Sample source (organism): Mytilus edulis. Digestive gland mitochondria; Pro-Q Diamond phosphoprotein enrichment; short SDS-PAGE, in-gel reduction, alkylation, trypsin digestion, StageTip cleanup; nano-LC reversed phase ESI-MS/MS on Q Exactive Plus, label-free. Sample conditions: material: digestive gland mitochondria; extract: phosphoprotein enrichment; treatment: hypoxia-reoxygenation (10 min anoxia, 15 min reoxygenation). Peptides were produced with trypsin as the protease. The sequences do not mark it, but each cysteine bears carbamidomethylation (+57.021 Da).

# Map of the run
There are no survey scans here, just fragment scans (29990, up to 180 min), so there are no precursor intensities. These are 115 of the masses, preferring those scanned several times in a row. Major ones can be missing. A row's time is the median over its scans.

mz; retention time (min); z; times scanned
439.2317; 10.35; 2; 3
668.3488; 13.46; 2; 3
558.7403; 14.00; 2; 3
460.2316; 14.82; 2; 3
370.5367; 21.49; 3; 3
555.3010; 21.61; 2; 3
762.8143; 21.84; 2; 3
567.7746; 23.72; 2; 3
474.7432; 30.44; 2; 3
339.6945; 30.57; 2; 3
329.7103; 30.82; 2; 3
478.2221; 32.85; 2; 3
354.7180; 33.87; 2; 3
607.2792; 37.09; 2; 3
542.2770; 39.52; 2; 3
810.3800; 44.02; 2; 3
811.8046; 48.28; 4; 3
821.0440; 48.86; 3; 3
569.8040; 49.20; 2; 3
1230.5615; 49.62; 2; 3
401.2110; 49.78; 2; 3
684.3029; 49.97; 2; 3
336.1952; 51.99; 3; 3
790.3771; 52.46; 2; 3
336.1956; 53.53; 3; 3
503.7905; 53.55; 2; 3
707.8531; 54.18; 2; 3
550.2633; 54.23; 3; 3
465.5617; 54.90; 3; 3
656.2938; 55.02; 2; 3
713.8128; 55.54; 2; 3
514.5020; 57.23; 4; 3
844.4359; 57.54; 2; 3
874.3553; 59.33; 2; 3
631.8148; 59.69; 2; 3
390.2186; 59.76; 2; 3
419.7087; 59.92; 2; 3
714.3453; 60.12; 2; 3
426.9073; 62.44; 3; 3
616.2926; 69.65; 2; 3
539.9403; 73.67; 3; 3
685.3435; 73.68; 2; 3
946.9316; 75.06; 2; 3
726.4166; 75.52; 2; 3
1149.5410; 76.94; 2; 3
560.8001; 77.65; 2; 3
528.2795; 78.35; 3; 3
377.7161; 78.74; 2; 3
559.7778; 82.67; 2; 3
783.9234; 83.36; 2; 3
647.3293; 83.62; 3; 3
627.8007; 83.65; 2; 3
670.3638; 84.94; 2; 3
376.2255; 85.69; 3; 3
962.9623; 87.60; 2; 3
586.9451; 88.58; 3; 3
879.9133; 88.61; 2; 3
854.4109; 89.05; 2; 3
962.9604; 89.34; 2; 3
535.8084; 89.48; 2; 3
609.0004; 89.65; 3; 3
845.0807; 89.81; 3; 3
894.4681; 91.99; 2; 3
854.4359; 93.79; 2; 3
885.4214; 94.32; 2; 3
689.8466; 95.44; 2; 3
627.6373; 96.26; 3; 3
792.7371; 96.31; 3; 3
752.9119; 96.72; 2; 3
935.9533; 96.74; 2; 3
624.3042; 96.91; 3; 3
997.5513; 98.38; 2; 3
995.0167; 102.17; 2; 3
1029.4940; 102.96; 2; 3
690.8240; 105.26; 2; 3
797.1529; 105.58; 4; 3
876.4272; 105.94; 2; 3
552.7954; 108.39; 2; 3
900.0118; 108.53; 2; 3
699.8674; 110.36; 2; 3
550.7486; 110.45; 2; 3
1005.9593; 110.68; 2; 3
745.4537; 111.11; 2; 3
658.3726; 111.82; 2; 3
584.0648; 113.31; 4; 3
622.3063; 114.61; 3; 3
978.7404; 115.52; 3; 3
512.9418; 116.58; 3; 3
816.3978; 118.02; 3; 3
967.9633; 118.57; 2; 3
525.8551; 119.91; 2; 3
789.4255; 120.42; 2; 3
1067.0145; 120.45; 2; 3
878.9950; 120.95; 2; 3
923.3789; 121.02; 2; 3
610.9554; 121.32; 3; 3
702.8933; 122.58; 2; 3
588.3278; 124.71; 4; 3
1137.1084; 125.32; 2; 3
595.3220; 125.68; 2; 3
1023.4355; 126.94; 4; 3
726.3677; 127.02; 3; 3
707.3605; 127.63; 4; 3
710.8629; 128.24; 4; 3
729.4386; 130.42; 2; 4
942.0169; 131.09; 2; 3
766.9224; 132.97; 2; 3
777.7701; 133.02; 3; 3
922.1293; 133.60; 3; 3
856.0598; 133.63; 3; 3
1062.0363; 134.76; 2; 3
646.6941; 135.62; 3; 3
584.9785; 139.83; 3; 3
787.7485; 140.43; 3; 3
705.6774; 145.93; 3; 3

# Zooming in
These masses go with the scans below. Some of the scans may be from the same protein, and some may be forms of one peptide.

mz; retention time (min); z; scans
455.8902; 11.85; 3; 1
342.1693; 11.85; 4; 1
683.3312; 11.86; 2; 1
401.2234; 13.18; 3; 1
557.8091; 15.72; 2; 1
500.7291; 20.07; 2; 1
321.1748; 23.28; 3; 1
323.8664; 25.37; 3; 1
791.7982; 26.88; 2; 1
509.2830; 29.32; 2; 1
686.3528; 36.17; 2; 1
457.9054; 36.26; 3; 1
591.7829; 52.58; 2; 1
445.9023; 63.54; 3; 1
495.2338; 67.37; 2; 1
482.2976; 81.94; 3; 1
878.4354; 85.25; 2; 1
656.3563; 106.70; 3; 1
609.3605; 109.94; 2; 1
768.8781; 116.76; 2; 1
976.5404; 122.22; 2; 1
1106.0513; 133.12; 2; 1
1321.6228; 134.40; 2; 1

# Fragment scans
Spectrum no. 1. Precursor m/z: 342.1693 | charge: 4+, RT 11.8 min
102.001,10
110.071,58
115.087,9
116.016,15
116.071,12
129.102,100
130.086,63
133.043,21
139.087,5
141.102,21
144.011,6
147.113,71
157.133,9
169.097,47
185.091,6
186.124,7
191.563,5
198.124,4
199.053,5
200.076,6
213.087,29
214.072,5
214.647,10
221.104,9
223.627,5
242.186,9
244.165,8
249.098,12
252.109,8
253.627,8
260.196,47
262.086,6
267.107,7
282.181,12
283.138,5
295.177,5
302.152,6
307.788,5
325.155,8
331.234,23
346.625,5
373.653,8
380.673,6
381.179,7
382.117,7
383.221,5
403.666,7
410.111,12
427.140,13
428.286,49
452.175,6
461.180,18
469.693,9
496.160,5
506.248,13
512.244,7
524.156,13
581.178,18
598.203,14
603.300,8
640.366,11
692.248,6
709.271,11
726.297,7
Call: CEHNGKPDPALK
Estimated confidence: confident
Source protein: NRCAM (MEDL_64353, A0A8S3VCR4)
Explained peaks:
m/z 129.102: y1-H2O
m/z 147.113: y1
m/z 130.086: y1-NH3
m/z 110.071: immonium H
m/z 428.286: y4
m/z 169.097: PA internal
m/z 260.196: y2
m/z 213.087: PD internal
m/z 331.234: y3
m/z 141.102: PA-CO internal
m/z 133.043: a1
m/z 461.180: b8-NH3++
m/z 581.178: b5-NH3
m/z 598.203: b5
m/z 524.156: b4-NH3
m/z 427.140: b3
m/z 249.098: EH-H2O internal
m/z 282.181: PAL internal
m/z 640.366: y6
m/z 709.271: b6-NH3
m/z 214.647: y4++
m/z 242.186: y2-H2O
m/z 469.693: b8++
m/z 252.109: HN internal
m/z 381.179: PDPA internal
m/z 403.666: b7-NH3++
m/z 186.124: GK internal
m/z 267.107: EH internal
m/z 726.297: b6
m/z 185.091: PD-CO internal
m/z 262.086: a2
m/z 214.072: b3++

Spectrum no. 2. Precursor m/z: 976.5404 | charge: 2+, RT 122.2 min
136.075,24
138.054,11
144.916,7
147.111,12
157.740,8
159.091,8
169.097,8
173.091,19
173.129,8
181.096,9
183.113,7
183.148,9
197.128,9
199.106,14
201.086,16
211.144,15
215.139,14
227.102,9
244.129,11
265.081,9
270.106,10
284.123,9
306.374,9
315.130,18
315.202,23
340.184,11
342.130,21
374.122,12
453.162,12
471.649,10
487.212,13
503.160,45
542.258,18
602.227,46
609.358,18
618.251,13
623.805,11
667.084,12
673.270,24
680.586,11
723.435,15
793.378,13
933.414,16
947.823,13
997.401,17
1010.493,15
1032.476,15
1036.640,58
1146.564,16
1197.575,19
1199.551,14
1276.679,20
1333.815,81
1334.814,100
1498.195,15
Call: TAAENMPTVPLIVDALPAK at M+1
Estimated confidence: likely
Source protein: NRCAM (MEDL_64353, A0A8S3VCR4), if the peptide is right
Explained peaks:
m/z 1334.814: y13 iso1
m/z 1333.815: y13
m/z 1036.640: y10
m/z 315.202: y3
m/z 173.091: b2
m/z 609.358: PLIVDA internal
m/z 315.130: AEN internal
m/z 618.251: b6
m/z 487.212: b5
m/z 147.111: y1
m/z 244.129: b3

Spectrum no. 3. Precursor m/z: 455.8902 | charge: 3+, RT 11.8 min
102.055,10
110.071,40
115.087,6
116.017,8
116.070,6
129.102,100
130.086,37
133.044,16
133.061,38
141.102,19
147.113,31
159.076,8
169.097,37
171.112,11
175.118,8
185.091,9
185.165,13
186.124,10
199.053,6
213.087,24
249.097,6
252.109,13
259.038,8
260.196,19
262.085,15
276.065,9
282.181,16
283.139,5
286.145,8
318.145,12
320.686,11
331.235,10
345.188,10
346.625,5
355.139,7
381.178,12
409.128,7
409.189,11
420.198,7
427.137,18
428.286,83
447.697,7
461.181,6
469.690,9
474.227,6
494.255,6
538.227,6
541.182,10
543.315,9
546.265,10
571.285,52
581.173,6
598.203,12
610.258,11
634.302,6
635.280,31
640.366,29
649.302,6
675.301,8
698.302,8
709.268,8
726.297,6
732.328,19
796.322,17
The same neutral mass as scan 1, at another charge and at about the same time. Recurring here: that scan's b5, b6, b8++, y1, y2, y3, y4 and y6.
Call: CEHNGKPDPALK
Estimated confidence: confident
Source protein: NRCAM (MEDL_64353, A0A8S3VCR4)
Explained peaks:
m/z 129.102: y1-H2O
m/z 428.286: y4
m/z 110.071: immonium H
m/z 130.086: y1-NH3
m/z 147.113: y1
m/z 640.366: y6
m/z 260.196: y2
m/z 427.137: b3
m/z 133.044: a1
m/z 282.181: PAL internal
m/z 262.085: a2
m/z 598.203: b5
m/z 381.178: PDPA internal
m/z 320.686: y6++
m/z 541.182: b4
m/z 102.055: immonium E
m/z 331.235: y3
m/z 469.690: b8++
m/z 543.315: y5
m/z 698.302: a6
m/z 709.268: b6-NH3
m/z 355.139: b6-NH3++
m/z 409.128: b3-H2O
m/z 726.297: b6
m/z 581.173: b5-NH3
m/z 461.181: b8-NH3++

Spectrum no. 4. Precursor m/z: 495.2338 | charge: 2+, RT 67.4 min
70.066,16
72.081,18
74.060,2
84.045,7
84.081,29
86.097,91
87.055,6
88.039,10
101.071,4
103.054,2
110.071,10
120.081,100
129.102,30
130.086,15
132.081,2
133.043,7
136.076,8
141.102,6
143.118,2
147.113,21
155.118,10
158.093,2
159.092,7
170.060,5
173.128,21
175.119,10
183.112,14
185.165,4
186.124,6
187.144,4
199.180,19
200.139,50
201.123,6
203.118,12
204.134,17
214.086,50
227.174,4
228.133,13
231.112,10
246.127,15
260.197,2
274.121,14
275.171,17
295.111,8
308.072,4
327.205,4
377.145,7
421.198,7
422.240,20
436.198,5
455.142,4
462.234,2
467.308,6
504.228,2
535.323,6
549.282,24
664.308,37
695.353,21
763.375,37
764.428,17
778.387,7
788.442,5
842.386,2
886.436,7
Call: FM(ox)CIFAGK
Estimated confidence: confident
Source protein: NRCAM (MEDL_64353, A0A8S3VCR4)
Explained peaks:
m/z 120.081: immonium F
m/z 86.097: immonium L/I
m/z 129.102: y1-H2O
m/z 84.081: immonium K-NH3
m/z 695.353: y6
m/z 147.113: y1
m/z 422.240: y4
m/z 204.134: y2
m/z 275.171: y3
m/z 130.086: y1-NH3
m/z 231.112: b2-CH4SO
m/z 295.111: b2
m/z 778.387: y7-CH4SO
m/z 133.043: immonium C(cam)
m/z 186.124: y2-H2O
m/z 535.323: y5
m/z 455.142: b3
m/z 842.386: y7
m/z 504.228: b4-CH4SO

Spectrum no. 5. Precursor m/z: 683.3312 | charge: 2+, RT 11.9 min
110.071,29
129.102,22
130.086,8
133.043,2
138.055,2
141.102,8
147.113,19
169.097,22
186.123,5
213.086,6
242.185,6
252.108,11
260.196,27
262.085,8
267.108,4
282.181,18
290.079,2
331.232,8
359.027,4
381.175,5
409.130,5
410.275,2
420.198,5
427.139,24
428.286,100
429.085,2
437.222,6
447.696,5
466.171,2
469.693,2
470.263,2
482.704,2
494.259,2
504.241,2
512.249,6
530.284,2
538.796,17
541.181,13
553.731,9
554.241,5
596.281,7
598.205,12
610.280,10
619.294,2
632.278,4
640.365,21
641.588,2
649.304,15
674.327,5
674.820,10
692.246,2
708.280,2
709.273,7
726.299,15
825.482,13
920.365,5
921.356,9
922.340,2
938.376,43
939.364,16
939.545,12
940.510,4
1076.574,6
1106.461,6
The same neutral mass as scan 1, in a different charge state and at about the same time. Shared peaks include scan 1's b5, b6, b8++, y1, y2, y3, y4 and y6.
Call: CEHNGKPDPALK
Estimated confidence: confident
Source protein: NRCAM (MEDL_64353, A0A8S3VCR4)
Explained peaks:
m/z 428.286: y4
m/z 938.376: b8
m/z 110.071: immonium H
m/z 260.196: y2
m/z 427.139: b3
m/z 129.102: y1-H2O
m/z 169.097: PA internal
m/z 640.365: y6
m/z 147.113: y1
m/z 282.181: PAL internal
m/z 538.796: y10++
m/z 726.299: b6
m/z 825.482: y8
m/z 541.181: b4
m/z 598.205: b5
m/z 252.108: HN internal
m/z 674.820: prec-NH3++
m/z 610.280: b11++
m/z 921.356: b8-NH3
m/z 553.731: b10++
m/z 130.086: y1-NH3
m/z 262.085: a2
m/z 331.232: y3
m/z 141.102: PA-CO internal
m/z 709.273: b6-NH3
m/z 1076.574: y10
m/z 213.086: PD internal
m/z 1106.461: b10
m/z 242.185: y2-H2O
m/z 437.222: HNGK internal
m/z 674.327: prec-H2O++
m/z 381.175: PDPA internal
m/z 409.130: b3-H2O
m/z 920.365: b8-H2O
m/z 186.123: GK internal
m/z 267.108: EH internal
m/z 469.693: b8++
m/z 708.280: b6-H2O
m/z 494.259: PDPAL internal
m/z 133.043: a1
m/z 290.079: b2
m/z 530.284: y10-NH3++
m/z 470.263: y9++
m/z 410.275: y4-H2O

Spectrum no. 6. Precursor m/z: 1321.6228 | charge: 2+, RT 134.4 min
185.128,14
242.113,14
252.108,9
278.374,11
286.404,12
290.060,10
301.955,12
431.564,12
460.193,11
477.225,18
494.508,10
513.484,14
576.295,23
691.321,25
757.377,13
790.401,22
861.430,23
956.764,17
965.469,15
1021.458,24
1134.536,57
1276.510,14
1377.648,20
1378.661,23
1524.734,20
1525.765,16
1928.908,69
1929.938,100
Call: AIVN(deam)GEEPGSYFGSVLCAVDVDNTK
Estimated confidence: likely
Other candidates: AIVNGEEPGSYFGSVLCAVDVDNTK at M+1 [unlikely]
Source protein: a variant or close relative of Uncharacterized protein (MEDL_39, A0A8S3PP26)
Explained peaks, assuming the first:
m/z 1928.908: y18
m/z 1134.536: y10
m/z 691.321: y6
m/z 1021.458: y9
m/z 576.295: y5
m/z 1378.661: y13 iso1
m/z 861.430: y8
m/z 790.401: y7
m/z 1377.648: y13
m/z 1524.734: y14
m/z 477.225: y4
m/z 242.113: PGS internal
m/z 185.128: b2

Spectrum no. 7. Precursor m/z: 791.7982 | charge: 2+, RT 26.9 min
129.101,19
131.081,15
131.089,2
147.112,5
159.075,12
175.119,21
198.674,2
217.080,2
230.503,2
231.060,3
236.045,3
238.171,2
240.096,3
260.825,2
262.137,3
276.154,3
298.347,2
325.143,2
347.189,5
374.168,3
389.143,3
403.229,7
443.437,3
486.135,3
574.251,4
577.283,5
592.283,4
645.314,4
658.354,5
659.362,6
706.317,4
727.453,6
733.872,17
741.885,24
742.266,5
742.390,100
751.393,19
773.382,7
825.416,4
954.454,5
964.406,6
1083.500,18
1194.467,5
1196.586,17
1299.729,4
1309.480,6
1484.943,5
Call: SADDDDEEEETAEK
Estimated confidence: confident
Source protein: Reverse transcriptase (MEDL_42620, A0A8S3THA3)
Explained peaks:
m/z 129.101: y1-H2O
m/z 131.081: a2
m/z 159.075: b2
m/z 964.406: y8
m/z 1309.480: y11
m/z 147.112: y1
m/z 1194.467: y10
m/z 347.189: y3
m/z 577.283: y5
m/z 706.317: y6
m/z 276.154: y2

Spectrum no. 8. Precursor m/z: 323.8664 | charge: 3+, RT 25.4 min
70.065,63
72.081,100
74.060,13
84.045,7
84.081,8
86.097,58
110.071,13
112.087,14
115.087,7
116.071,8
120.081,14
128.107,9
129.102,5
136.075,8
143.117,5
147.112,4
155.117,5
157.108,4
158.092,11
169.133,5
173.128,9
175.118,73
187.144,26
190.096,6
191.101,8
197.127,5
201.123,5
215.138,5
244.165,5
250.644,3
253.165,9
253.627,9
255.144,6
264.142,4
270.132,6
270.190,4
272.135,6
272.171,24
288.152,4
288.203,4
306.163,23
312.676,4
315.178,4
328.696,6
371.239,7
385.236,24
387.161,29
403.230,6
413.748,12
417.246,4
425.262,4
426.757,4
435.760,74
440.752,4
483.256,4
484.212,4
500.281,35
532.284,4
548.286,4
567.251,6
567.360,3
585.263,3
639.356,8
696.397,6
Call: VTLRPVER
Estimated confidence: confident
Source protein: NRCAM (MEDL_64353, A0A8S3VCR4)
Explained peaks:
m/z 72.081: immonium V
m/z 435.760: y7++
m/z 175.118: y1
m/z 70.065: immonium P
m/z 86.097: immonium L/I
m/z 500.281: y4
m/z 187.144: TL-CO internal
m/z 385.236: y6++
m/z 112.087: immonium R-NH3
m/z 74.060: immonium T
m/z 158.092: y1-NH3
m/z 173.128: a2
m/z 639.356: y5-NH3
m/z 84.045: immonium E-H2O
m/z 371.239: TLR internal
m/z 328.696: y5++
m/z 403.230: y3
m/z 215.138: TL internal
m/z 169.133: PV-CO internal
m/z 197.127: PV internal
m/z 201.123: b2
m/z 157.108: y1-H2O
m/z 483.256: y4-NH3
m/z 426.757: y7-H2O++
m/z 270.190: LR internal
m/z 250.644: y4++
m/z 567.360: b5

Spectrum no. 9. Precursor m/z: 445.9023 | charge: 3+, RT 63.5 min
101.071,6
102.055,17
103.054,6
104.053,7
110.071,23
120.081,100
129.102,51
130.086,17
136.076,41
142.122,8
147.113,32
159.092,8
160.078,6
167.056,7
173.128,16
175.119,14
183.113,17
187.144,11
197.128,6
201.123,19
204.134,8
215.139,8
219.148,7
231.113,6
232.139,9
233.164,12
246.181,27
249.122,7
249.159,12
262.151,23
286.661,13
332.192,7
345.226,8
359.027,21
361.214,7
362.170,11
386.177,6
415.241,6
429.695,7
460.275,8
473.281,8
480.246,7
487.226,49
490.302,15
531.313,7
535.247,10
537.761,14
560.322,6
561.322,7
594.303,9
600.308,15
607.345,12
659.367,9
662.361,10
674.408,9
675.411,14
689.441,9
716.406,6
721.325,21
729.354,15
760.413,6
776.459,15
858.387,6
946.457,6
Call: TGRGDIEFVDVK
Estimated confidence: confident
Source protein: NRCAM (MEDL_64353, A0A8S3VCR4)
Explained peaks:
m/z 120.081: immonium F
m/z 129.102: y1-H2O
m/z 487.226: b5
m/z 147.113: y1
m/z 246.181: y2
m/z 102.055: immonium E
m/z 130.086: y1-NH3
m/z 600.308: b6
m/z 729.354: b7
m/z 607.345: y5
m/z 362.170: FVD internal
m/z 460.275: y4
m/z 386.177: GRGD internal

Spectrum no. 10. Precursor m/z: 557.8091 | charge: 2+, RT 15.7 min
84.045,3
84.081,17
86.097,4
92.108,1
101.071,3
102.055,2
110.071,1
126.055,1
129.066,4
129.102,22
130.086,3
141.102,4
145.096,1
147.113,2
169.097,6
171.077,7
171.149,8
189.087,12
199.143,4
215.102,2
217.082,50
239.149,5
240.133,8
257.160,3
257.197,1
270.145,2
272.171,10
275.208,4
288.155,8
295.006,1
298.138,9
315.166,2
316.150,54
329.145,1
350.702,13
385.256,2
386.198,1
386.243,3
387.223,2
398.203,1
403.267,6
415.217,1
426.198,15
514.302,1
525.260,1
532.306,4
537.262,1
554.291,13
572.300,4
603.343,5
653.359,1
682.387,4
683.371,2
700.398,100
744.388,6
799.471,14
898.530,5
Call: TDVVPAEQKK
Estimated confidence: confident
Source protein: Uncharacterized protein (MEDL_39, A0A8S3PP26)
Explained peaks:
m/z 700.398: y6
m/z 316.150: b3
m/z 217.082: b2
m/z 129.102: y1-H2O
m/z 84.081: immonium K-NH3
m/z 426.198: PAEQ internal
m/z 799.471: y7
m/z 554.291: PAEQK internal
m/z 350.702: y6++
m/z 189.087: a2
m/z 298.138: b3-H2O
m/z 171.149: VV-CO internal
m/z 288.155: a3
m/z 403.267: y3
m/z 169.097: PA internal
m/z 603.343: y5
m/z 898.530: y8
m/z 141.102: PA-CO internal
m/z 682.387: y6-H2O
m/z 532.306: y4
m/z 275.208: y2
m/z 199.143: VV internal
m/z 101.071: immonium Q
m/z 84.045: immonium E-H2O
m/z 257.160: QK internal
m/z 130.086: y1-NH3
m/z 386.243: y3-NH3
m/z 147.113: y1
m/z 385.256: y3-H2O
m/z 387.223: a4
m/z 102.055: immonium E
m/z 215.102: DV internal
m/z 683.371: y6-NH3
m/z 415.217: b4
m/z 329.145: AEQ internal
m/z 257.197: y2-H2O
m/z 514.302: y4-H2O

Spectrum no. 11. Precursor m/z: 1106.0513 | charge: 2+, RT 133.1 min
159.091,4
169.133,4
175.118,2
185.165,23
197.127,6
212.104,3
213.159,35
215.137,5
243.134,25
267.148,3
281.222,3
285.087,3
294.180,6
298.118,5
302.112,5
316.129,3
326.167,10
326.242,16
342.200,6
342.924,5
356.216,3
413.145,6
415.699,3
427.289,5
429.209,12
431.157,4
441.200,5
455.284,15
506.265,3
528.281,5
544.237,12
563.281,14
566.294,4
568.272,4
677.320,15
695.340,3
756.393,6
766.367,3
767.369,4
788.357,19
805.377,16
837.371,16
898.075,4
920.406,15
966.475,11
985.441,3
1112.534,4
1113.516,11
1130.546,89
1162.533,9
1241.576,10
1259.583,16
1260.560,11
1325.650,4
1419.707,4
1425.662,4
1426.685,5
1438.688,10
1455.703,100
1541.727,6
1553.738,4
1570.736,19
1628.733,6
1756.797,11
Call: LVIEWDPVEPIDQNGPDFK
Estimated confidence: confident
Source protein: NRCAM (MEDL_64353, A0A8S3VCR4)
Explained peaks:
m/z 1455.703: y13
m/z 1130.546: y10
m/z 213.159: b2
m/z 243.134: IE internal
m/z 185.165: a2
m/z 788.357: y7-NH3
m/z 1570.736: y14
m/z 1259.583: y11
m/z 805.377: y7
m/z 326.242: b3
m/z 920.406: y8
m/z 455.284: b4
m/z 677.320: y6
m/z 563.281: y5
m/z 544.237: IEWD internal
m/z 429.209: IEW internal
m/z 1756.797: y15
m/z 1113.516: y10-NH3
m/z 1438.688: y13-NH3
m/z 326.167: PVE internal
m/z 1241.576: y11-H2O
m/z 294.180: y2
m/z 342.200: VIE internal
m/z 197.127: PV internal
m/z 413.145: EWD-H2O internal
m/z 756.393: b6
m/z 298.118: EW-H2O internal
m/z 427.289: a4
m/z 528.281: VIEW internal
m/z 215.137: IE-CO internal
m/z 302.112: WD internal
m/z 568.272: PIDQN internal
m/z 1112.534: y10-H2O
m/z 431.157: EWD internal
m/z 169.133: PV-CO internal
m/z 159.091: immonium W
m/z 506.265: y4
m/z 316.129: EW internal

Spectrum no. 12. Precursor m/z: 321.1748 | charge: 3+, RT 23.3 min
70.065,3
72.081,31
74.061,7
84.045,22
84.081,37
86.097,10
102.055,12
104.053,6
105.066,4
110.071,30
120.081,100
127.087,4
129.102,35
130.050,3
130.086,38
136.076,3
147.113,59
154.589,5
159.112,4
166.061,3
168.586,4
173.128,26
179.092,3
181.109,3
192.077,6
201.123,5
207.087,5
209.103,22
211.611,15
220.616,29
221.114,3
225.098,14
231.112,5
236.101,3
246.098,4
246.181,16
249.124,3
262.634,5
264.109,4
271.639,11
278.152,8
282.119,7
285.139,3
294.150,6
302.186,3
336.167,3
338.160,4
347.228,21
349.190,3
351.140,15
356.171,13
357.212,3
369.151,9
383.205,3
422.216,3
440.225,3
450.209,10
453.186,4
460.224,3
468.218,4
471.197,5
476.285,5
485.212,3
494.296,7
Call: GSHSVFTVK
Estimated confidence: confident
Source protein: Uncharacterized protein (MEDL_39, A0A8S3PP26)
Explained peaks:
m/z 120.081: immonium F
m/z 147.113: y1
m/z 130.086: y1-NH3
m/z 84.081: immonium K-NH3
m/z 129.102: y1-H2O
m/z 72.081: immonium V
m/z 110.071: immonium H
m/z 173.128: TV-CO internal
m/z 347.228: y3
m/z 246.181: y2
m/z 351.140: b4-H2O
m/z 225.098: SH internal
m/z 450.209: b5-H2O
m/z 369.151: b4
m/z 74.061: y1++
m/z 282.119: b3
m/z 494.296: y4
m/z 201.123: TV internal
m/z 476.285: y4-H2O
m/z 231.112: FT-H2O internal
m/z 207.087: SH-H2O internal
m/z 264.109: b3-H2O
m/z 468.218: b5
m/z 440.225: a5
m/z 249.124: FT internal

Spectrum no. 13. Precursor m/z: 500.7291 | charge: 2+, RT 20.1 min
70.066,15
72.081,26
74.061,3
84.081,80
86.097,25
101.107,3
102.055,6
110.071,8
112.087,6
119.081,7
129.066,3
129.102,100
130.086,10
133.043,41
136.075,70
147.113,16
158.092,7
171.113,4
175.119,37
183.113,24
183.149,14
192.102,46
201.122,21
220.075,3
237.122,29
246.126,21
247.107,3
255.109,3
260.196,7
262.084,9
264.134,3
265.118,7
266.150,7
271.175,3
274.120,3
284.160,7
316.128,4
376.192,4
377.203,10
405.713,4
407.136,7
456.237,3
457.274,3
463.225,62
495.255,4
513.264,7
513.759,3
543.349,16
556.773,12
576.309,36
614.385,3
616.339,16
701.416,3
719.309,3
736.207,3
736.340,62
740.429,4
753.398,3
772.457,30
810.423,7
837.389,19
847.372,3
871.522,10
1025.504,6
Call: YTCISSNR
Estimated confidence: confident
Source protein: NRCAM (MEDL_64353, A0A8S3VCR4)
Explained peaks:
m/z 136.075: immonium Y
m/z 463.225: y4
m/z 736.340: y6
m/z 133.043: immonium C(cam)
m/z 175.119: y1
m/z 576.309: y5
m/z 237.122: a2
m/z 86.097: immonium L/I
m/z 837.389: y7
m/z 265.118: b2
m/z 158.092: y1-NH3
m/z 407.136: b3-H2O
m/z 112.087: immonium R-NH3
m/z 376.192: y3
m/z 74.061: immonium T
m/z 719.309: y6-NH3
m/z 247.107: b2-H2O
Another precursor seems to contribute: KVASAPSVIK (2+), giving y1 147.113, y2 260.196, b5 457.274, y5 543.349, y6 614.385, y7 701.416, b8 740.429, y8 772.457, y9 871.522

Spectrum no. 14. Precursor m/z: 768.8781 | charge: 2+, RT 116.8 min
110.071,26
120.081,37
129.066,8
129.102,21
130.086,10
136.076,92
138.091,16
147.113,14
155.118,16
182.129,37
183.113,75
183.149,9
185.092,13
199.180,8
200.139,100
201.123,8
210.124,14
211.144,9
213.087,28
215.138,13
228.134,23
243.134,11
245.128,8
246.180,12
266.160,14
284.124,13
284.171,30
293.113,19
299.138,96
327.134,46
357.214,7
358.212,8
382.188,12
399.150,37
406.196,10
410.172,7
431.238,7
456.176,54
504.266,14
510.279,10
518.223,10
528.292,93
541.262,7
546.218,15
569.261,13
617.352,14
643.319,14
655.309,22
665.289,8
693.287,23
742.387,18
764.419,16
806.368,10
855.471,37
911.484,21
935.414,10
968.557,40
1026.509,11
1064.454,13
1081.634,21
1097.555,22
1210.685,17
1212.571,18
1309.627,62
Call: QVPDADFFIEEVK
Estimated confidence: probable
Source protein: Uncharacterized protein (MEDL_39, A0A8S3PP26)
Explained peaks:
m/z 200.139: a2
m/z 1309.627: y11
m/z 399.150: PDAD internal
m/z 120.081: immonium F
m/z 693.287: PDADFF internal
m/z 228.134: b2
m/z 1097.555: y9
m/z 655.309: y11++
m/z 129.102: y1-H2O
m/z 911.484: y7
m/z 1212.571: y10
m/z 764.419: y6
m/z 546.218: PDADF internal
m/z 617.352: y5
m/z 210.124: b2-H2O
m/z 504.266: y4
m/z 147.113: y1
m/z 284.124: PDA internal
m/z 246.180: y2
m/z 1026.509: y8
m/z 130.086: y1-NH3
m/z 410.172: DFF internal
m/z 357.214: y3-H2O
Another precursor seems to contribute: YYEIILVDPFHK (2+), giving y2 284.171, b2 327.134, y3 431.238, b3 456.176, y4 528.292, b4 569.261, y5 643.319, y6 742.387, y7 855.471, y8 968.557, y9 1081.634, y10 1210.685

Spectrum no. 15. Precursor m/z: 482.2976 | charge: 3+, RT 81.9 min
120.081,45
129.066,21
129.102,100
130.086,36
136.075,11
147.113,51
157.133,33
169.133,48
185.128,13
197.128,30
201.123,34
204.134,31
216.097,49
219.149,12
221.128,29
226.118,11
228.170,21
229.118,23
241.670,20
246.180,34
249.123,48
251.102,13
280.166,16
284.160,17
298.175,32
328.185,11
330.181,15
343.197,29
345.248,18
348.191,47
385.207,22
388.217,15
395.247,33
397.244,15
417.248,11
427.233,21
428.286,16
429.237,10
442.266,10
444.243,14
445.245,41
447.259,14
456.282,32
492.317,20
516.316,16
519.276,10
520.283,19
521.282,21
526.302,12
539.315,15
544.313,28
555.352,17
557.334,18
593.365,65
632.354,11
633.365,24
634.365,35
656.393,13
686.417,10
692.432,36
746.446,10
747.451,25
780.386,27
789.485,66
Call: VKDIVTPVTFVVK
Estimated confidence: confident
Source protein: Uncharacterized protein (MEDL_39, A0A8S3PP26)
Explained peaks:
m/z 129.102: y1-H2O
m/z 789.485: y7
m/z 593.365: y5
m/z 147.113: y1
m/z 348.191: VTF internal
m/z 120.081: immonium F
m/z 445.245: PVTF internal
m/z 130.086: y1-NH3
m/z 692.432: y6
m/z 246.180: y2
m/z 395.247: y7++
m/z 456.282: b4
m/z 298.175: VTP internal
m/z 343.197: b3
m/z 544.313: PVTFV internal
m/z 228.170: b2
m/z 492.317: y4
m/z 345.248: y3
m/z 555.352: b5
m/z 428.286: a4
m/z 280.166: VTP-H2O internal
m/z 330.181: VTF-H2O internal
m/z 397.244: VTPV internal
m/z 447.259: VTFV internal
m/z 656.393: b6
m/z 328.185: DIV internal
m/z 429.237: DIVT internal

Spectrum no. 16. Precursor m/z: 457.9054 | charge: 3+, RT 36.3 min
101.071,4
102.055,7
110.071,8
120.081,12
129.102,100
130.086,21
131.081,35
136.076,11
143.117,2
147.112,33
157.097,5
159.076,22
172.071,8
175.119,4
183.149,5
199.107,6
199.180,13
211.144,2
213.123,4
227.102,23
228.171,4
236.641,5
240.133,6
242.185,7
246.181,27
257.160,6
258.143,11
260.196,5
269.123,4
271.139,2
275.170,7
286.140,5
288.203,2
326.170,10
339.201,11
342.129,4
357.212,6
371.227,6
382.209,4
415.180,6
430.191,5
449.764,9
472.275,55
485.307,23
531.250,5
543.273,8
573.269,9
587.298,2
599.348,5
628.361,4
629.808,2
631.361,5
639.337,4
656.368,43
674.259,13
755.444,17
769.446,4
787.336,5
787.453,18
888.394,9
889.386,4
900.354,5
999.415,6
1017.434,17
Call: ILKEGDEDPEVK
Estimated confidence: confident
Source protein: SLC7A5 (MEDL_9113, A0A8S3QFK6)
Explained peaks:
m/z 129.102: y1-H2O
m/z 472.275: y4
m/z 656.368: b6
m/z 147.112: y1
m/z 246.181: y2
m/z 130.086: y1-NH3
m/z 1017.434: y9
m/z 199.180: a2
m/z 326.170: PEV internal
m/z 888.394: y8
m/z 573.269: y10++
m/z 102.055: immonium E
m/z 999.415: y9-H2O
m/z 357.212: y3-H2O
m/z 371.227: LKE internal
m/z 430.191: KEGD internal
m/z 236.641: y4++
m/z 228.171: y2-H2O
m/z 342.129: EDP internal
m/z 628.361: a6
m/z 639.337: b6-NH3
m/z 587.298: y5
m/z 629.808: y11++

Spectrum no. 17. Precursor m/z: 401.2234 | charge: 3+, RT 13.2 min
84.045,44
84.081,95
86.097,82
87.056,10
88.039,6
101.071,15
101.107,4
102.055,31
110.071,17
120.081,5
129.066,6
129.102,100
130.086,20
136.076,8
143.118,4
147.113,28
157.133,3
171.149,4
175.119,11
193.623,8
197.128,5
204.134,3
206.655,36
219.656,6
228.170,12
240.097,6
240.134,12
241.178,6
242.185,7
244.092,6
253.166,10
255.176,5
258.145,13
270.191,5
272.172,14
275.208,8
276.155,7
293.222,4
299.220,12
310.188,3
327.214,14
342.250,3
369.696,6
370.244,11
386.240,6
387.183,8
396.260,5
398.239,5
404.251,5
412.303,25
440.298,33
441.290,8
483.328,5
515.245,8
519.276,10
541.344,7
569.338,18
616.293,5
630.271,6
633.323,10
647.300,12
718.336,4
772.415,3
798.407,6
Call: LRGLENDEKK
Estimated confidence: confident
Source protein: NRCAM (MEDL_64353, A0A8S3VCR4)
Explained peaks:
m/z 129.102: y1-H2O
m/z 84.081: immonium K-NH3
m/z 86.097: immonium L/I
m/z 84.045: immonium E-H2O
m/z 440.298: b4
m/z 102.055: immonium E
m/z 147.113: y1
m/z 412.303: a4
m/z 130.086: y1-NH3
m/z 569.338: b5
m/z 327.214: b3
m/z 299.220: a3
m/z 253.166: b2-NH3
m/z 87.056: immonium N
m/z 519.276: y4
m/z 633.323: y5
m/z 275.208: y2
m/z 193.623: y3-H2O++
m/z 541.344: a5
m/z 798.407: b7
m/z 88.039: immonium D
m/z 386.240: y3-H2O
m/z 270.191: b2
m/z 404.251: y3
m/z 616.293: y5-NH3
m/z 101.107: immonium K
m/z 310.188: b3-NH3

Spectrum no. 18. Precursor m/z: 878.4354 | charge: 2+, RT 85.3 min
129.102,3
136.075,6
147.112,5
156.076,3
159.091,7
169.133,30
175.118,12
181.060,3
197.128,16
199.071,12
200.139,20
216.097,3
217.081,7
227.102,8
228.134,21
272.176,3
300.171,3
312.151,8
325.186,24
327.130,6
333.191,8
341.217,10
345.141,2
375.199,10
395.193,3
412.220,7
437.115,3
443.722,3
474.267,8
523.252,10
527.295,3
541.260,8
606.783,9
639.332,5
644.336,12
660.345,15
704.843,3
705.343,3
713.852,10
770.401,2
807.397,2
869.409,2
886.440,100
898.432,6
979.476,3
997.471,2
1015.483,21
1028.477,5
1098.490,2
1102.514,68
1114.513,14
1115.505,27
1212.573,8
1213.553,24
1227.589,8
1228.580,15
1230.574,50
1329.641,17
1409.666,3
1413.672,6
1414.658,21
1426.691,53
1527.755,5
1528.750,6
Call: ESIPVQSEPEWVAER
Estimated confidence: confident
Source protein: NRCAM (MEDL_64353, A0A8S3VCR4)
Explained peaks:
m/z 886.440: y7
m/z 1102.514: y9
m/z 1426.691: y12
m/z 1230.574: y10
m/z 169.133: PV-CO internal
m/z 1213.553: y10-NH3
m/z 325.186: PVQ internal
m/z 1015.483: y8
m/z 228.134: VQ internal
m/z 200.139: VQ-CO internal
m/z 1329.641: y11
m/z 197.128: PV internal
m/z 660.345: y5
m/z 199.071: b2-H2O
m/z 175.118: y1
m/z 713.852: y12++
m/z 375.199: y3
m/z 606.783: y10-H2O++
m/z 227.102: EP internal
m/z 474.267: y4
m/z 1212.573: y10-H2O
m/z 541.260: PVQSE internal
m/z 217.081: b2
m/z 412.220: PVQS internal
m/z 159.091: immonium W
m/z 327.130: QSE-H2O internal
m/z 443.722: y7++
m/z 216.097: QS internal
m/z 705.343: y12-NH3++
m/z 1409.666: y12-NH3
m/z 704.843: y12-H2O++
m/z 997.471: y8-H2O
m/z 345.141: QSE internal

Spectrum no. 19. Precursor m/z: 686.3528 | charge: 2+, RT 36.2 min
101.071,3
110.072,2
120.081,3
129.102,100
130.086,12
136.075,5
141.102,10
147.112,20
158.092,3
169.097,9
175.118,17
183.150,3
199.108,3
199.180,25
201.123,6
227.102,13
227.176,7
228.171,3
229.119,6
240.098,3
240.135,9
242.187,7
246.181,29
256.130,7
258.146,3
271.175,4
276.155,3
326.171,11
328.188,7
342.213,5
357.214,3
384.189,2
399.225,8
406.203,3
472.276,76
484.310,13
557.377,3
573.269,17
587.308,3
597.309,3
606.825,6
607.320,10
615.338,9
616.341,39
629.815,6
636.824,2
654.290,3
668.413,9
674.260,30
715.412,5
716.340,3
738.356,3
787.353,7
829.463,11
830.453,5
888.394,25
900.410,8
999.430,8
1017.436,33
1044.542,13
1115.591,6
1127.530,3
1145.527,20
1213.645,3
The same neutral mass as scan 16, at another charge and at about the same time. Shared peaks include that scan's y1, y2, y4, y5, y8, y9, y10++ and y11++.
Call: ILKEGDEDPEVK
Estimated confidence: confident
Source protein: SLC7A5 (MEDL_9113, A0A8S3QFK6)
Explained peaks:
m/z 129.102: y1-H2O
m/z 472.276: y4
m/z 1017.436: y9
m/z 246.181: y2
m/z 199.180: a2
m/z 888.394: y8
m/z 1145.527: y10
m/z 147.112: y1
m/z 573.269: y10++
m/z 484.310: b4
m/z 227.102: PE internal
m/z 130.086: y1-NH3
m/z 326.171: PEV internal
m/z 240.135: KE-H2O internal
m/z 999.430: y9-H2O
m/z 242.187: LK internal
m/z 227.176: b2
m/z 229.119: EV internal
m/z 629.815: y11++
m/z 201.123: EV-CO internal
m/z 587.308: y5
m/z 357.214: y3-H2O
m/z 716.340: y6
m/z 1127.530: y10-H2O
m/z 258.146: KE internal
m/z 228.171: y2-H2O
m/z 199.108: PE-CO internal
Another precursor seems to contribute: SAPASQNVPLSGSR (2+), giving y1 175.118, b3 256.130, y4 406.203, y6 616.341, y7 715.412, y10 1044.542

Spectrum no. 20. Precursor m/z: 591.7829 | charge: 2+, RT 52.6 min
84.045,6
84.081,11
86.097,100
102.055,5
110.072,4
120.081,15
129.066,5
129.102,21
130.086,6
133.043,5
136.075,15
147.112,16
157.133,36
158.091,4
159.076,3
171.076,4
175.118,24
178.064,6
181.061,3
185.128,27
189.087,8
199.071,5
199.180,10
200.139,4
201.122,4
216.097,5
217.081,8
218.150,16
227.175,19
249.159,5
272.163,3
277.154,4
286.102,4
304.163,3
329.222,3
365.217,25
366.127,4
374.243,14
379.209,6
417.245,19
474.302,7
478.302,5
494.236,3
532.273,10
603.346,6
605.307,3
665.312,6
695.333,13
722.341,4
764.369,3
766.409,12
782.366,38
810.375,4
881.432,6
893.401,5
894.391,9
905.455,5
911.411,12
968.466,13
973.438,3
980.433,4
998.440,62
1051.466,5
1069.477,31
Call: IASESYDLER
Estimated confidence: confident
Source protein: Uncharacterized protein (MEDL_39, A0A8S3PP26)
Explained peaks:
m/z 86.097: immonium L/I
m/z 998.440: y8
m/z 782.366: y6
m/z 157.133: a2
m/z 1069.477: y9
m/z 185.128: b2
m/z 175.118: y1
m/z 417.245: y3
m/z 136.075: immonium Y
m/z 695.333: y5
m/z 911.411: y7
m/z 532.273: y4
m/z 189.087: SE-CO internal
m/z 217.081: SE internal
m/z 84.045: immonium E-H2O
m/z 102.055: immonium E
m/z 199.071: SE-H2O internal
m/z 893.401: y7-H2O
m/z 1051.466: y9-H2O
m/z 158.091: y1-NH3
m/z 980.433: y8-H2O
m/z 366.127: SYD internal
m/z 304.163: y2
m/z 272.163: b3
m/z 159.076: AS internal
Another precursor seems to contribute: TNSDYELVSR (2+), giving b2 216.097, y4 474.302, y5 603.346, y6 766.409, y7 881.432, y8 968.466

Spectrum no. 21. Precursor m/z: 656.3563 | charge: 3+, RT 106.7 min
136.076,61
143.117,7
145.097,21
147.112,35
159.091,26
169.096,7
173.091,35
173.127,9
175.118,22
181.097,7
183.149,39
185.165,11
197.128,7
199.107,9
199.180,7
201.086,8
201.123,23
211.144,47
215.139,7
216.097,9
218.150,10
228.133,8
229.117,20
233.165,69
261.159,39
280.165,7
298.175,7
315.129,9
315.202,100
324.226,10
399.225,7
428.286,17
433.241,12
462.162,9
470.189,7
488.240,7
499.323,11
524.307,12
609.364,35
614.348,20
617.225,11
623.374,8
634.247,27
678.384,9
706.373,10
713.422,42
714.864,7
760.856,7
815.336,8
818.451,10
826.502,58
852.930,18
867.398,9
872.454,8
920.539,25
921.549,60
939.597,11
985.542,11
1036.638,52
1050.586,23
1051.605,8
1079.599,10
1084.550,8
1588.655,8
Call: TAAENM(ox)PTVPLIVDALPAK
Estimated confidence: confident
Source protein: NRCAM (MEDL_64353, A0A8S3VCR4)
Explained peaks:
m/z 315.202: y3
m/z 826.502: y8
m/z 1036.638: y10
m/z 713.422: y7
m/z 609.364: PLIVDA internal
m/z 173.091: b2
m/z 147.112: y1
m/z 634.247: b6
m/z 201.123: y2-NH3
m/z 145.097: a2
m/z 614.348: y6
m/z 428.286: y4
m/z 617.225: b6-NH3
m/z 939.597: y9
m/z 499.323: y5
m/z 324.226: PLI internal
m/z 218.150: y2
m/z 462.162: AENM(ox) internal
m/z 315.129: AEN internal
m/z 298.175: y3-NH3
m/z 470.189: b5-NH3
m/z 399.225: IVDA internal

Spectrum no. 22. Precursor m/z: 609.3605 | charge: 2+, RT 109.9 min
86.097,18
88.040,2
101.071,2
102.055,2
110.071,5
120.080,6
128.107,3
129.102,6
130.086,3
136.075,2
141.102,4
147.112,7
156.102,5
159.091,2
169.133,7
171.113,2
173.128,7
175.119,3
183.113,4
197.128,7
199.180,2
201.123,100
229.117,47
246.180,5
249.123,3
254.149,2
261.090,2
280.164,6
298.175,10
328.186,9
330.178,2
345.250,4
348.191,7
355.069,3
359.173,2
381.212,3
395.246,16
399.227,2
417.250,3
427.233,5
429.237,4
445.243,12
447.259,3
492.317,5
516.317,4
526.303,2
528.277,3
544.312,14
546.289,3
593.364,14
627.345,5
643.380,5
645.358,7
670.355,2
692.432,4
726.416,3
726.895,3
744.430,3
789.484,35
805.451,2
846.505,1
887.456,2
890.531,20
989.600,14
Against scan 15, this peptide measures about 227.16 Da lighter. The peaks in common include that scan's y1, y2, y3, y4, y5, y6, y7 and y7++. Moved by the same mass: that scan's b4 to 229.117 (b2 here), b5 to 328.186 (b3 here), b6 to 429.237 (b4 here).
Call: DIVTPVTFVVK
Estimated confidence: confident
Source protein: Uncharacterized protein (MEDL_39, A0A8S3PP26)
Explained peaks:
m/z 201.123: a2
m/z 229.117: b2
m/z 789.484: y7
m/z 890.531: y8
m/z 86.097: immonium L/I
m/z 395.246: y7++
m/z 593.364: y5
m/z 544.312: PVTFV internal
m/z 989.600: y9
m/z 445.243: PVTF internal
m/z 298.175: VTP internal
m/z 328.186: b3
m/z 169.133: PV-CO internal
m/z 348.191: VTF internal
m/z 197.128: PV internal
m/z 147.112: y1
m/z 280.164: VTP-H2O internal
m/z 129.102: y1-H2O
m/z 120.080: immonium F
m/z 492.317: y4
m/z 643.380: PVTFVV internal
m/z 246.180: y2
m/z 692.432: y6
m/z 429.237: b4
m/z 345.250: y3
m/z 249.123: TF internal
m/z 130.086: y1-NH3
m/z 447.259: VTFV internal
m/z 88.040: a1
m/z 330.178: VTF-H2O internal

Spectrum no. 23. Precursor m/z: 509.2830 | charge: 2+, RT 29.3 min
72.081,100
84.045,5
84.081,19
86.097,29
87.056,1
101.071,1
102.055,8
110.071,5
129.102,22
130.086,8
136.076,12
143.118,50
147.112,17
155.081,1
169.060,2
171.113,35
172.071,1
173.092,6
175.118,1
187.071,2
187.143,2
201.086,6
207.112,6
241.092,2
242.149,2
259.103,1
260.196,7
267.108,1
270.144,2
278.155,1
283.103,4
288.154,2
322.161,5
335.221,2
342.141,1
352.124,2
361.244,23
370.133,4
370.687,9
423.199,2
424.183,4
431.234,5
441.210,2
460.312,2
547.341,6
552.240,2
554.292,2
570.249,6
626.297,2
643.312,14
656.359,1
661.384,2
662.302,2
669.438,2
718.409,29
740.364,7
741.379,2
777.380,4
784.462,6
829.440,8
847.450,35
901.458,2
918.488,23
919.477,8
Call: VAEGNSVTLK
Estimated confidence: confident
Source protein: NRCAM (MEDL_64353, A0A8S3VCR4)
Explained peaks:
m/z 72.081: immonium V
m/z 143.118: a2
m/z 847.450: y8
m/z 171.113: b2
m/z 86.097: immonium L/I
m/z 718.409: y7
m/z 361.244: y3
m/z 918.488: y9
m/z 129.102: y1-H2O
m/z 84.081: immonium K-NH3
m/z 147.112: y1
m/z 102.055: immonium E
m/z 130.086: y1-NH3
m/z 829.440: y8-H2O
m/z 260.196: y2
m/z 173.092: AE-CO internal
m/z 547.341: y5
m/z 201.086: AE internal
m/z 84.045: immonium E-H2O
m/z 661.384: y6
m/z 288.154: SVT internal
m/z 169.060: EG-H2O internal
m/z 241.092: GNS-H2O internal
m/z 460.312: y4
m/z 187.071: EG internal
m/z 901.458: y9-NH3
m/z 270.144: SVT-H2O internal
m/z 87.056: immonium N
m/z 259.103: GNS internal
m/z 172.071: GN internal

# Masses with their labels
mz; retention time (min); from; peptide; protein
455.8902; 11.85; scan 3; CEHNGKPDPALK; NRCAM (A0A8S3VCR4)
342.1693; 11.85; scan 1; CEHNGKPDPALK; NRCAM (A0A8S3VCR4)
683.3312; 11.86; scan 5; CEHNGKPDPALK; NRCAM (A0A8S3VCR4)
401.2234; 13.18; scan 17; LRGLENDEKK; NRCAM (A0A8S3VCR4)
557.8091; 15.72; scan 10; TDVVPAEQKK; Uncharacterized protein (A0A8S3PP26)
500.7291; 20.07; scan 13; YTCISSNR; NRCAM (A0A8S3VCR4)
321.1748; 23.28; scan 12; GSHSVFTVK; Uncharacterized protein (A0A8S3PP26)
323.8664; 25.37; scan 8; VTLRPVER; NRCAM (A0A8S3VCR4)
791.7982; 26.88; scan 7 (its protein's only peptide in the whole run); SADDDDEEEETAEK; Reverse transcriptase (A0A8S3THA3) (rests on one peptide)
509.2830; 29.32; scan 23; VAEGNSVTLK; NRCAM (A0A8S3VCR4)
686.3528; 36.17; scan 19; ILKEGDEDPEVK; SLC7A5 (A0A8S3QFK6)
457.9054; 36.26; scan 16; ILKEGDEDPEVK; SLC7A5 (A0A8S3QFK6)
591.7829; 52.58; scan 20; IASESYDLER; Uncharacterized protein (A0A8S3PP26)
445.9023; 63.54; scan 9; TGRGDIEFVDVK; NRCAM (A0A8S3VCR4)
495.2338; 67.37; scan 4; FM(ox)CIFAGK; NRCAM (A0A8S3VCR4)
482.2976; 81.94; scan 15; VKDIVTPVTFVVK; Uncharacterized protein (A0A8S3PP26)
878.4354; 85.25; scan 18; ESIPVQSEPEWVAER; NRCAM (A0A8S3VCR4)
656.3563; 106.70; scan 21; TAAENM(ox)PTVPLIVDALPAK; NRCAM (A0A8S3VCR4)
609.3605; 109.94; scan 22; DIVTPVTFVVK; Uncharacterized protein (A0A8S3PP26)
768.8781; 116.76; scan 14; QVPDADFFIEEVK; Uncharacterized protein (A0A8S3PP26)
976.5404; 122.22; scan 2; TAAENMPTVPLIVDALPAK at M+1 (uncertain); NRCAM (A0A8S3VCR4), if the peptide is right
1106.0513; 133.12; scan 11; LVIEWDPVEPIDQNGPDFK; NRCAM (A0A8S3VCR4)
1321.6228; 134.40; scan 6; AIVN(deam)GEEPGSYFGSVLCAVDVDNTK (uncertain); a variant or close relative of Uncharacterized protein (A0A8S3PP26)

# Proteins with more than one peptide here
- Scans 1, 3, 4, 5, 8, 9, 11, 13, 17, 18, 21 and 23: 10 peptides of NRCAM (MEDL_64353, A0A8S3VCR4). These scans cover residues 335-342, 512-533, 567-574, 592-599, 802-820, 1054-1068, 1094-1124 and 1252-1261 of its 1271 residues. Scan 2 may belong here too.
- Scans 6, 10, 12, 14, 15, 20 and 22: 7 peptides of Uncharacterized protein (MEDL_39, A0A8S3PP26) or of its close relatives.